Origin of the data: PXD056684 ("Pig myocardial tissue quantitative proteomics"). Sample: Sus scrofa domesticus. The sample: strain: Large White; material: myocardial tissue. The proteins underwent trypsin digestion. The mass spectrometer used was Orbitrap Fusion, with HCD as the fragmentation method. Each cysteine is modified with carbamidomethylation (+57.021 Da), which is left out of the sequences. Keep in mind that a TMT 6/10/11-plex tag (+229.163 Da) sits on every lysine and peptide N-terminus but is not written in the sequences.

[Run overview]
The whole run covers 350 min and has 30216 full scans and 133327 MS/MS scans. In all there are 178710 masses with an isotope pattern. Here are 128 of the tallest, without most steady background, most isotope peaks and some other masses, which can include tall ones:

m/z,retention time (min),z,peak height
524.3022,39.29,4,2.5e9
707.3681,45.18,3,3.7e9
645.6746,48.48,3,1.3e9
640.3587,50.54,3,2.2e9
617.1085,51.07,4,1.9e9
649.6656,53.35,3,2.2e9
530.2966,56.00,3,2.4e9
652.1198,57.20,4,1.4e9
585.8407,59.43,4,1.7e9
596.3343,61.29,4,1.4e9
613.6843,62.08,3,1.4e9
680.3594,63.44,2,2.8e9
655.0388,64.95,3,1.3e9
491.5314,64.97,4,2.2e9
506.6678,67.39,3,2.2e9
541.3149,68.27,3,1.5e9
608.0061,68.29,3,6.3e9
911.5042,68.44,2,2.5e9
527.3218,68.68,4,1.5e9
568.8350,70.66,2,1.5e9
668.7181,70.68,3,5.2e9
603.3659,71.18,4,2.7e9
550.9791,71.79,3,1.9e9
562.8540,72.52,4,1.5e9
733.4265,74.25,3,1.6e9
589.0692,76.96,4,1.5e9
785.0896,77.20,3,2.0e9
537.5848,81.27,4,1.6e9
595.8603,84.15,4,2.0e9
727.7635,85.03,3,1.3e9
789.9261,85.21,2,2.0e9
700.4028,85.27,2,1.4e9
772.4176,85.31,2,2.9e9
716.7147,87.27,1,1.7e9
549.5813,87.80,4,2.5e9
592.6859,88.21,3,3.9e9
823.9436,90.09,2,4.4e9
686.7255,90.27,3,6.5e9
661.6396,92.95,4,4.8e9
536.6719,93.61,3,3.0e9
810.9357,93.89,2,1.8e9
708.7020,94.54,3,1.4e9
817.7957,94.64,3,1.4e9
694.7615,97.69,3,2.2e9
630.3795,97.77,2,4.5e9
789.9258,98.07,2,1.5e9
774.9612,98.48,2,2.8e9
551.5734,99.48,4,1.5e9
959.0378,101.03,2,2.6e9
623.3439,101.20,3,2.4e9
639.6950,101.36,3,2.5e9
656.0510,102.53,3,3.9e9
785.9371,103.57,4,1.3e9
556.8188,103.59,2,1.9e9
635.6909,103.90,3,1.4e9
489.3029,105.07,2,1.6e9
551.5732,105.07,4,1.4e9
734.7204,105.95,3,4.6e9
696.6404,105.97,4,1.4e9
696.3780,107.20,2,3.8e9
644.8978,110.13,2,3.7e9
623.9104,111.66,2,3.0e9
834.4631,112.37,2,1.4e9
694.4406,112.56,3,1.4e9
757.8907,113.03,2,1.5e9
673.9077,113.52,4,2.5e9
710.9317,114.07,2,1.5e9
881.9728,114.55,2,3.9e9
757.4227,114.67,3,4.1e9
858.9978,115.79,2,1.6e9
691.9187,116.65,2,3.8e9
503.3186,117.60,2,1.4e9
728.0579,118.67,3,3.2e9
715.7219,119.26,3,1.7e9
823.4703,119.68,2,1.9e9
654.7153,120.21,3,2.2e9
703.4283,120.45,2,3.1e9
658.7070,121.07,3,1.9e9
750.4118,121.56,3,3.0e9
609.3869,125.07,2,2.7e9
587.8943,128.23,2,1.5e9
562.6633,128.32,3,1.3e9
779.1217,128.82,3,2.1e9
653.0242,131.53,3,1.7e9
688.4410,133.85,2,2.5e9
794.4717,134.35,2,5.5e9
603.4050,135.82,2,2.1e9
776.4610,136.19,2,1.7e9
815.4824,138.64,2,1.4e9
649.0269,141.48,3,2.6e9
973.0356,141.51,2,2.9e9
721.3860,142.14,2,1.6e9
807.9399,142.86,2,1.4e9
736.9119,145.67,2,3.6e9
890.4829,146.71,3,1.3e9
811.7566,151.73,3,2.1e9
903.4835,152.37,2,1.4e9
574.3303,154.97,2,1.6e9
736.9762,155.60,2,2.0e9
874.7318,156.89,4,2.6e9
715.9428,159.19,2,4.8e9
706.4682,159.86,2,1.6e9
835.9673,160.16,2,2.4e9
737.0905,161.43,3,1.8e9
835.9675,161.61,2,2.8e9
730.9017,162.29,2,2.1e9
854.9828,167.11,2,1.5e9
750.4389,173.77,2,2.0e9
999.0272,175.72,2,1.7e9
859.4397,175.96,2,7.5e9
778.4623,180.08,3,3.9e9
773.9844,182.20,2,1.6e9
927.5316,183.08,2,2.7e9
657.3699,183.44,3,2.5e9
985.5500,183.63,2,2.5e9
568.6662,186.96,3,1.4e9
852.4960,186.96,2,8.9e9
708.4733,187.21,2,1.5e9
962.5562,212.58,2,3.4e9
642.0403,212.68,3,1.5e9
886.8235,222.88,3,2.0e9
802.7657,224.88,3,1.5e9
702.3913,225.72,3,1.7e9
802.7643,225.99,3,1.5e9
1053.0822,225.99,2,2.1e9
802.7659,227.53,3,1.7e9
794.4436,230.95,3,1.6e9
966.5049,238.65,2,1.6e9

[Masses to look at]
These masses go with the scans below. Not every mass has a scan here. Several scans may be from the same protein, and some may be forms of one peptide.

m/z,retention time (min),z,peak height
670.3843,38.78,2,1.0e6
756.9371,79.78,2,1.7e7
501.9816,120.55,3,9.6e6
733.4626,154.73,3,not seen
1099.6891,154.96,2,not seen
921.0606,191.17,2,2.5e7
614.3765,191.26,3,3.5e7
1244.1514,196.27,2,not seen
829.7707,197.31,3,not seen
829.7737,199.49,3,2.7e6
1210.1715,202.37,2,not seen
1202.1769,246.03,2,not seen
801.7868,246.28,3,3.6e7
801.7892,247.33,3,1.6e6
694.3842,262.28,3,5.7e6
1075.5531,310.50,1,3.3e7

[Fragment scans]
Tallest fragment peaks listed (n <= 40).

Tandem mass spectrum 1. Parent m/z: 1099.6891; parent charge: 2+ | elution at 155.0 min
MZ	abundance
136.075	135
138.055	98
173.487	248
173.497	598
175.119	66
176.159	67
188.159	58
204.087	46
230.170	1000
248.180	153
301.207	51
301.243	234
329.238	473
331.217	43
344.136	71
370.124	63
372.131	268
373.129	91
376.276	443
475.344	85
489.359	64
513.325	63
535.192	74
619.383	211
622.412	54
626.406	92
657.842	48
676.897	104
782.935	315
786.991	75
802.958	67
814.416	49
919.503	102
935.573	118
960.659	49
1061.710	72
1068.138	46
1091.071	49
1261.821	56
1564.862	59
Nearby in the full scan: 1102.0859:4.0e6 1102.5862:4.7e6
Assignments: cleaved tag (230.170), a1 (301.243), b1 (329.238), y1 (376.276), b3 (513.325), y8-H2O 2+ (622.412), b4 (626.406), y11 2+ (786.991), y14 2+ (935.573), y5 (960.659), y6 (1061.710), y8 (1261.821)
Matches:
1) VPSLPDVTVTLGGKK [high]
Protein: Cathepsin D (CTSD, P00795)

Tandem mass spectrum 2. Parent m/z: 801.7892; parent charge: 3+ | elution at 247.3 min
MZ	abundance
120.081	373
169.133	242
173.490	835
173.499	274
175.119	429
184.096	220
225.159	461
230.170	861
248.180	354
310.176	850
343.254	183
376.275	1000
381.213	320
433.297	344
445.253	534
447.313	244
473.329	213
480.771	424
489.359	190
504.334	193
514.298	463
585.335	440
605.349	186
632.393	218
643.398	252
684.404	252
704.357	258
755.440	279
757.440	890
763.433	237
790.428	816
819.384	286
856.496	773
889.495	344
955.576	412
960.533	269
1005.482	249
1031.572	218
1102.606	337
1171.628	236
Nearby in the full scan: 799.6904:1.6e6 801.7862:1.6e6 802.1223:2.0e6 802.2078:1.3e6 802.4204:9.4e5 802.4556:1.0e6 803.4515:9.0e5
Assignments: immonium F (120.081), cleaved tag (230.170), b1 (343.254), y1 (376.275), y2 (504.334), y3 (632.393), b4 (643.398), b5 (757.440), y4 (763.433), b7 (955.576)
Matches:
1) ISVNNVVPVFDNLMQQK [high]
Protein: Cathepsin D (CTSD, P00795)

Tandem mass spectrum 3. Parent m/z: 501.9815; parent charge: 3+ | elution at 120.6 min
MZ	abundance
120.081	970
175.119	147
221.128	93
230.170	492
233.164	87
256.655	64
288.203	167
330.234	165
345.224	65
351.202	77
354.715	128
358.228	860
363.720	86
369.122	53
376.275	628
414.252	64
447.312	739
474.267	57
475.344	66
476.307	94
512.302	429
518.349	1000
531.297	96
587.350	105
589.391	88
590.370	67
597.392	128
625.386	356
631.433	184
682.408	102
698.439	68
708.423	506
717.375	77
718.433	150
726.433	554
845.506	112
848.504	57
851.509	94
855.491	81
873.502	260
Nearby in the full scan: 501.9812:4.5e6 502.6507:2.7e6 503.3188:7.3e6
Assignments: immonium F (120.081), cleaved tag (230.170), a1 (330.234), b1 (358.228), y1 (376.275), y2 (447.312), b3 (512.302), y3 (518.349), a4 (597.392), b4 (625.386), y4 (631.433), a5 (698.439), b5-H2O (708.423), b5 (726.433), a6 (845.506), b6-H2O (855.491), b6 (873.502)
Matches:
1) QPGLTFIAAK [high]
Protein: Cathepsin D (CTSD, P00795)

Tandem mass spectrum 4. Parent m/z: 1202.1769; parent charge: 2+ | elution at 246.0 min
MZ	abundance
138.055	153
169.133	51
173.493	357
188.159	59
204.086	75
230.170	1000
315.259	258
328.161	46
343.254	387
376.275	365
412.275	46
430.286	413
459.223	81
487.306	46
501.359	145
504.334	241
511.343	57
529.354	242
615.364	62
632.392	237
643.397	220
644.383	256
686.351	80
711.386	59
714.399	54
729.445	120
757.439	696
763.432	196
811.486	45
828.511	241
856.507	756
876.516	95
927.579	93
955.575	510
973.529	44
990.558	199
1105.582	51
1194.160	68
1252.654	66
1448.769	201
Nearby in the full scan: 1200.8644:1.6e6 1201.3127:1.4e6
Same neutral mass as scan 2, in a different charge state. Recurring here: that scan's b1, b4, b5, b7, y1, y2, y3 and y4.
Assignments: cleaved tag (230.170), a1 (315.259), int VNN (328.161), b1 (343.254), y1 (376.275), b2-H2O (412.275), b2 (430.286), int PVFD (459.223), y2-NH3 (487.306), a3 (501.359), y2 (504.334), b3-H2O (511.343), b3 (529.354), y3-NH3 (615.364), y3 (632.392), b4 (643.397), int PVFDNL (686.351), a5 (729.445), b5 (757.439), y4 (763.432), a6 (828.511), b6 (856.507), y5 (876.516), a7 (927.579), b7 (955.575), y6-NH3 (973.529), y6 (990.558), y7 (1105.582), y8 (1252.654), y10 (1448.769)
Matches:
1) ISVNNVVPVFDNLMQQK [high]
Protein: Cathepsin D (CTSD, P00795)

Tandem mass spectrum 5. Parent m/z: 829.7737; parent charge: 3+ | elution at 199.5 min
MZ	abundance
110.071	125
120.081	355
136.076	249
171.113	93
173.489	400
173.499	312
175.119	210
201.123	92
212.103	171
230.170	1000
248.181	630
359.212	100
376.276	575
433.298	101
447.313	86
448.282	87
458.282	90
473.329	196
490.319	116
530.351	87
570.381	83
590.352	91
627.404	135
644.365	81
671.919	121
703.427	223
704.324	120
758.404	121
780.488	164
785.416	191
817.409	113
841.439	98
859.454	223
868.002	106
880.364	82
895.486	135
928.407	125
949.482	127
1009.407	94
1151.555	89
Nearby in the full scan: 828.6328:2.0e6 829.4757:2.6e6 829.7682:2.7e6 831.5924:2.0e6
Assignments: immonium Y (136.076), cleaved tag (230.170), b1 (359.212), y1 (376.276), b2 (458.282), y2 (490.319), b3 (644.365), b4 (758.404), b5-H2O (841.439), b5 (859.454), y5 (895.486), b7 (1151.555)
Matches:
1) EVWNTYELDLVNYQNK with an M+1 precursor [fairly high]

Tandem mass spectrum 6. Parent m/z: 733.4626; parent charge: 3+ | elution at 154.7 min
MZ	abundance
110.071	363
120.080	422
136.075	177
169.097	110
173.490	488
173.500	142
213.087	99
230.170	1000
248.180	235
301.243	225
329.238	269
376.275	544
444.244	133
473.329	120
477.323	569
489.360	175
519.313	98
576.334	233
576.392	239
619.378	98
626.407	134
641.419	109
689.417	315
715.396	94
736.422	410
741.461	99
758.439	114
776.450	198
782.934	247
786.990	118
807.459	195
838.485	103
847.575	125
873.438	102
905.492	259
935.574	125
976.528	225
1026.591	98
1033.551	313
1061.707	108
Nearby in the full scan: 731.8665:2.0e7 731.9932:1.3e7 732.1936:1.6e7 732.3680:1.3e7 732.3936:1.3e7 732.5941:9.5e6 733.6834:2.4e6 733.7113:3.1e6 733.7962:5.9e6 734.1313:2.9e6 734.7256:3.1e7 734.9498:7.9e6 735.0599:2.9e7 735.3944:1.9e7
Same neutral mass as scan 1, in a different charge state and at about the same time. Shared peaks include scan 1's b1, b4, y1, y6, y11 2+ and y14 2+.
Assignments: cleaved tag (230.170), a1 (301.243), b1 (329.238), y1 (376.275), b4 (626.407), y11 2+ (786.990), b6 (838.485), y4 (847.575), y14 2+ (935.574), y6 (1061.707)
Matches:
1) VPSLPDVTVTLGGKK [fairly high]
Protein: Cathepsin D (CTSD, P00795)

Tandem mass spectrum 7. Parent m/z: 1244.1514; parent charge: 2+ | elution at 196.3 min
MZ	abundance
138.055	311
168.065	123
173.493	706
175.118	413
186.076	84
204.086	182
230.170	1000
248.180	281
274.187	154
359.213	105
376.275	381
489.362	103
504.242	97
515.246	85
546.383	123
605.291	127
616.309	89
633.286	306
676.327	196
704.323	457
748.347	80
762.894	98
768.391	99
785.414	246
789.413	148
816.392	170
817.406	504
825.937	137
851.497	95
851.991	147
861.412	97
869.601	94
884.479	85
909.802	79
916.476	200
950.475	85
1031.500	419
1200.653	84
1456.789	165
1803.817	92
Assignments: y1 (175.118), cleaved tag (230.170), y2 (274.187), b3 (504.242), y4-NH3 (515.246), a4 (605.291), b4 (633.286), a5 (676.327), b5 (704.323), y7-NH3 (768.391), y7 (785.414), a6 (789.413), b6 (817.406), y8 (884.479), b7 (916.476), b8 (1031.500), y14 (1456.789)
Matches:
1) GGCEAIVDTGTSLIVGPVEEVR [fairly high]
Protein: a variant or close relative of Cathepsin D (CTSD, P00795)

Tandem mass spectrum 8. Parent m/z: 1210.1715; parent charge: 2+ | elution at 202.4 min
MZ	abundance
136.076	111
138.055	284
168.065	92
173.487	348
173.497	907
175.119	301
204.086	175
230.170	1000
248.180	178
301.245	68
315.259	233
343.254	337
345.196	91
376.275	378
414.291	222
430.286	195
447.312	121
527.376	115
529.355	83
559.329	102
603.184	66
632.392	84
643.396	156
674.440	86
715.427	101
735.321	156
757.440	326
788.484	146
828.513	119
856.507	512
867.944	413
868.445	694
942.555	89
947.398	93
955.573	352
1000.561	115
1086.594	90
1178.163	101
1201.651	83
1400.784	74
Relative to scan 2, this peptide measures about 15.98 Da heavier. The peaks in common include that scan's b1, b4, b5, b7, y1 and y3.
Assignments: cleaved tag (230.170), a1 (315.259), b1 (343.254), y1 (376.275), b2 (430.286), b3 (529.355), y3 (632.392), b4 (643.396), y4-CH4SO (715.427), b5 (757.440), a6 (828.513), b6 (856.507), y6-CH4SO (942.555), b7 (955.573), precursor-NH3 2+ (1201.651)
Matches:
1) ISVNNVVPVFDNLM[Oxidation]QQK [high]
Protein: Cathepsin D (CTSD, P00795)

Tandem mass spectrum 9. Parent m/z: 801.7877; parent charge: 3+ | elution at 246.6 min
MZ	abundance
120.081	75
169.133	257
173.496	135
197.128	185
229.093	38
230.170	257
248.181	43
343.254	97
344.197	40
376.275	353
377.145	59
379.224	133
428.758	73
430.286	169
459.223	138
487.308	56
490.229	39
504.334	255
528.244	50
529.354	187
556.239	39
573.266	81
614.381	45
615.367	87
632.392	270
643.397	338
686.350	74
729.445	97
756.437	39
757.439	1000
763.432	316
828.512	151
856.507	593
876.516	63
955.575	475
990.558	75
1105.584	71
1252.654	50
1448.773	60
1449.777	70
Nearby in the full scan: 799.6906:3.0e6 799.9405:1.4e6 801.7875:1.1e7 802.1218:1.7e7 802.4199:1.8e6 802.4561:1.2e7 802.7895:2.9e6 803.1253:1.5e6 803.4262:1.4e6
The same neutral mass as scan 4, in a different charge state. The peaks in common include that scan's y2, y3, y4, y5, y6, y7, y8 and y10.
Assignments: immonium F (120.081), int VP-CO (169.133), int VP (197.128), int NN (229.093), cleaved tag (230.170), b1 (343.254), int PVF (344.197), y1 (376.275), int FDN (377.145), b2 (430.286), int PVFD (459.223), y2-NH3 (487.308), int FDNL (490.229), y2 (504.334), b3 (529.354), int PVFDN (573.266), y3-H2O (614.381), y3-NH3 (615.367), y3 (632.392), b4 (643.397), int PVFDNL (686.350), a5 (729.445), b5 (757.439), y4 (763.432), a6 (828.512), b6 (856.507), y5 (876.516), b7 (955.575), y6 (990.558), y7 (1105.584), y8 (1252.654), y10 (1448.773), y10 13C (1449.777)
Matches:
1) ISVNNVVPVFDNLMQQK [high]
Protein: Cathepsin D (CTSD, P00795)

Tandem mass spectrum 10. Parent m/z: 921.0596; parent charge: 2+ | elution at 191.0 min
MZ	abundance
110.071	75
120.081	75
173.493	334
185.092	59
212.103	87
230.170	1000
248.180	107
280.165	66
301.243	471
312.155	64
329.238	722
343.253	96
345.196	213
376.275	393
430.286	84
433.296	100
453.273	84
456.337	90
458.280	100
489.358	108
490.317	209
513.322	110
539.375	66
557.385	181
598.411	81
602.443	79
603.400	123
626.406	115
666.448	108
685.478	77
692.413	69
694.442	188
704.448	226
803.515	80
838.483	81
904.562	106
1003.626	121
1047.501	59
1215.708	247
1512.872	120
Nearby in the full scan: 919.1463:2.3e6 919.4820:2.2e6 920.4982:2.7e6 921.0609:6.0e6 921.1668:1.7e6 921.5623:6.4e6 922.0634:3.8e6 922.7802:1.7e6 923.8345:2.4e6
Compared with scan 1, the neutral mass is about 357.26 Da lighter. The peaks in common include scan 1's b1, b3, b4 and y1. Shifted by that mass: that scan's y5 to 603.400 (y4 here), y6 to 704.448 (y5 here), y8 to 904.562 (y7 here).
Assignments: int PS (185.092), cleaved tag (230.170), a1 (301.243), int PDV (312.155), b1 (329.238), y1 (376.275), y2 (433.296), y3 (490.317), b3 (513.322), a4 (598.411), y4 (603.400), b4 (626.406), y5 (704.448), y6 (803.515), b6 (838.483), y7 (904.562), y8 (1003.626), y10 (1215.708), y13 (1512.872)
Matches:
1) VPSLPDVTVTLGGK [high]
Protein: Cathepsin D (CTSD, P00795)

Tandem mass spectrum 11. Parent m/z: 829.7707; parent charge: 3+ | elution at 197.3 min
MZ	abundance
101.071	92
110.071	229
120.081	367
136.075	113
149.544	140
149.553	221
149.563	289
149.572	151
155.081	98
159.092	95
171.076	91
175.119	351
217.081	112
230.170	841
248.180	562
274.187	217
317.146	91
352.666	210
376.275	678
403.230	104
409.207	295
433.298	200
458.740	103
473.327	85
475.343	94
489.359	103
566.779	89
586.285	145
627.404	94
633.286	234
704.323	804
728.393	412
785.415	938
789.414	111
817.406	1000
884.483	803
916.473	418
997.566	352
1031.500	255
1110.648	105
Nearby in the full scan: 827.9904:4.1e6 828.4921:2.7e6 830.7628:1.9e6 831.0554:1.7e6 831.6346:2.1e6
Same neutral mass as scan 7, at another charge. Recurring here: that scan's b5, b6, b7, b8, y1, y2, y7 and y8.
Assignments: int GP (155.081), y1 (175.119), int DT (217.081), cleaved tag (230.170), y2 (274.187), y3 (403.230), b4 (633.286), b5 (704.323), y6 (728.393), y7 (785.415), a6 (789.414), b6 (817.406), y8 (884.483), b7 (916.473), y9 (997.566), b8 (1031.500), y10 (1110.648)
Matches:
1) GGCEAIVDTGTSLIVGPVEEVR [high]
Protein: a variant or close relative of Cathepsin D (CTSD, P00795)

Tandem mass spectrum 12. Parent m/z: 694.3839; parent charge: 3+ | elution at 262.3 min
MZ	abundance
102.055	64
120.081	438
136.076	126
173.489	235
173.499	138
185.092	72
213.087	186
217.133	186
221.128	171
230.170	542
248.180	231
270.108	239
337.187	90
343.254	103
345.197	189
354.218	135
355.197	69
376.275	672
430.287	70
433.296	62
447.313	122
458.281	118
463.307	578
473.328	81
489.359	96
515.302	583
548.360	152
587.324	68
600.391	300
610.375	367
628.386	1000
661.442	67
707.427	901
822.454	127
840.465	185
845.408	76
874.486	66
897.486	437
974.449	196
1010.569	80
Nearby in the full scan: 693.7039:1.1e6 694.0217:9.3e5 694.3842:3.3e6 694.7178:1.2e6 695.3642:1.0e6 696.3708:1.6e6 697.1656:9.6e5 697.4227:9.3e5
Assignments: immonium E (102.055), cleaved tag (230.170), b1 (345.197), y1 (376.275), a2 (430.287), b2 (458.281), b3 (587.324), b5 (845.408)
Matches:
1) DLEEEVKEQM[Oxidation]K [low]
Protein: PH domain leucine-rich repeat-containing protein phosphatase 2 (A0A480L5V2), if the peptide is right

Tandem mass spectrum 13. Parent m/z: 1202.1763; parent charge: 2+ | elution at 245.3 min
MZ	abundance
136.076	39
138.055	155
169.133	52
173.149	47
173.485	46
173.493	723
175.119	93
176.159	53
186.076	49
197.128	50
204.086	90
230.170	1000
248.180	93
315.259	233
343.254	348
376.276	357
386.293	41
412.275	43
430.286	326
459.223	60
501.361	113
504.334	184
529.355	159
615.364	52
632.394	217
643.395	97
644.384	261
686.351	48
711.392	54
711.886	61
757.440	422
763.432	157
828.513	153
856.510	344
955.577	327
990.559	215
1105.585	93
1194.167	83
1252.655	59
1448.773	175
Same precursor as scan 4. Shared peaks include that scan's y1, y2, y3, y4, y6, y7, y8 and y10.
Assignments: int VP-CO (169.133), int VP (197.128), cleaved tag (230.170), a1 (315.259), b1 (343.254), y1 (376.276), b2-H2O (412.275), b2 (430.286), int PVFD (459.223), a3 (501.361), y2 (504.334), b3 (529.355), y3-NH3 (615.364), y3 (632.394), b4 (643.395), int PVFDNL (686.351), b5 (757.440), y4 (763.432), a6 (828.513), b6 (856.510), b7 (955.577), y6 (990.559), y7 (1105.585), y8 (1252.655), y10 (1448.773)
Matches:
1) ISVNNVVPVFDNLMQQK [high]
Protein: Cathepsin D (CTSD, P00795)

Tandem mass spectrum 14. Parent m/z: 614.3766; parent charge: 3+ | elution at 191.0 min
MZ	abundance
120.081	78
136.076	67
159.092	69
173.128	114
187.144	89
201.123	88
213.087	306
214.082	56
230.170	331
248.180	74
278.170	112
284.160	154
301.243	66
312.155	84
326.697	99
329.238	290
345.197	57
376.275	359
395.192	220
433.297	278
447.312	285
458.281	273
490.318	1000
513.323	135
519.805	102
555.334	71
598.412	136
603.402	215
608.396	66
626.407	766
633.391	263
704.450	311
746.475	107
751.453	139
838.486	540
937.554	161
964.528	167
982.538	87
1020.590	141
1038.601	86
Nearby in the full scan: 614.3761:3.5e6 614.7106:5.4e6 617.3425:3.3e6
The same neutral mass as scan 10, in a different charge state and at about the same time. Recurring here: that scan's b3, b4, b6, y1, y2, y3, y4 and y5.
Assignments: int SL-CO (173.128), int SL (201.123), int PD (213.087), cleaved tag (230.170), a1 (301.243), int PDV (312.155), b1 (329.238), y1 (376.275), y2 (433.297), y3 (490.318), b3 (513.323), a4 (598.412), y4 (603.402), b4-H2O (608.396), b4 (626.407), y5 (704.450), b6 (838.486), b7 (937.554), b8-H2O (1020.590), b8 (1038.601)
Matches:
1) VPSLPDVTVTLGGK [high]
Protein: Cathepsin D (CTSD, P00795)
Probable co-eluting peptide: DLPPVSGSIIWAK (3+), giving y2 (447.312), b2 (458.281), b3 (555.334), y3 (633.391), y4 (746.475), b5 (751.453), b8 (982.538)

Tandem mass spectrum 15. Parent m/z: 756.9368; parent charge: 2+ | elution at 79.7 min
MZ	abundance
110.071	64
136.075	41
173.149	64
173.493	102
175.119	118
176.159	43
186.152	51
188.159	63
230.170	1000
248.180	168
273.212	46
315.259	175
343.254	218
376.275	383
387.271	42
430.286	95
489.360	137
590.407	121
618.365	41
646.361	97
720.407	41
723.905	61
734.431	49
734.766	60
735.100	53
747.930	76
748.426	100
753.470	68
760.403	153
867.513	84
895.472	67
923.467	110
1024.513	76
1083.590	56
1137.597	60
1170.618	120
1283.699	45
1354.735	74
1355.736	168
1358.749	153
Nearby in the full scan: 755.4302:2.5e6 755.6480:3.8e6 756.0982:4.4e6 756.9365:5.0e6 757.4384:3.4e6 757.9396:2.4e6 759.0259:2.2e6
Assignments: immonium Y (136.075), cleaved tag (230.170), a1 (315.259), b1 (343.254), y1 (376.275), b2 (430.286), y2 (489.360), y3 (590.407), a4 (618.365), b4 (646.361), precursor-H2O 2+ (747.930), precursor-NH3 2+ (748.426), y4 (753.470), b5 (760.403), y5 (867.513), a6 (895.472), b6 (923.467), b7 (1024.513), y7 (1083.590), b8 (1137.597), y8 (1170.618)
Matches:
1) LSSENYTLK [high]
Protein: Cathepsin D (CTSD, P00795)

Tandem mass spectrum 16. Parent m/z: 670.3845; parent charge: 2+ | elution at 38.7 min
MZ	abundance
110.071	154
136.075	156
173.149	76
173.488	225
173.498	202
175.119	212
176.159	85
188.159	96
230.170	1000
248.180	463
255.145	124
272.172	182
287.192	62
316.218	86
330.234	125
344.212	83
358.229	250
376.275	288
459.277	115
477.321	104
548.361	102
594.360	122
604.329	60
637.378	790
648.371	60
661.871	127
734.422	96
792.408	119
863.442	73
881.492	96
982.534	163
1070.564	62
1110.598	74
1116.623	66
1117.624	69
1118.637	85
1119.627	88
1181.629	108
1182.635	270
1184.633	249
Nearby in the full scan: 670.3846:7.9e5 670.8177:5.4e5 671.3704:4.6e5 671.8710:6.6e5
Assignments: cleaved tag (230.170), a1 (330.234), b1 (358.229), y1 (376.275), b2 (459.277), y2 (477.321), y3 (548.361), precursor-NH3 2+ (661.871), y5 (734.422), b5 (792.408), b6 (863.442), y6 (881.492), y7 (982.534)
Matches:
1) QTFGEATK [high]
Protein: Cathepsin D (CTSD, P00795)

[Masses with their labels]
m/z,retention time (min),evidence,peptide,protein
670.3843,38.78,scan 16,QTFGEATK,CTSD
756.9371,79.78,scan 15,LSSENYTLK,CTSD
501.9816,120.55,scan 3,QPGLTFIAAK,CTSD
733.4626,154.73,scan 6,VPSLPDVTVTLGGKK,CTSD
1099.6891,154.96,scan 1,VPSLPDVTVTLGGKK,CTSD
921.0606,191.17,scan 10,VPSLPDVTVTLGGK,CTSD
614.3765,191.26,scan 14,VPSLPDVTVTLGGK,CTSD
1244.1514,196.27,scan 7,GGCEAIVDTGTSLIVGPVEEVR,a variant or close relative of CTSD
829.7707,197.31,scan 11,GGCEAIVDTGTSLIVGPVEEVR,a variant or close relative of CTSD
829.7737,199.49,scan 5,EVWNTYELDLVNYQNK with an M+1 precursor,-
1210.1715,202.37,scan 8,ISVNNVVPVFDNLM[Oxidation]QQK,CTSD
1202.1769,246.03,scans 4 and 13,ISVNNVVPVFDNLMQQK,CTSD
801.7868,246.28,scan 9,ISVNNVVPVFDNLMQQK,CTSD
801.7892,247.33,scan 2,ISVNNVVPVFDNLMQQK,CTSD
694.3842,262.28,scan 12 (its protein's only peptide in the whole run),DLEEEVKEQM[Oxidation]K (uncertain),"PH domain leucine-rich repeat-containing protein phosphatase 2 (A0A480L5V2), if the peptide is right (rests on one peptide)"
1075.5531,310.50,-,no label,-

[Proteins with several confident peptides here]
- Scans 1, 2, 3, 4, 6, 7, 8, 9, 10, 11, 13, 14, 15 and 16: 7 peptides of Cathepsin D (CTSD, P00795) or of its close relatives.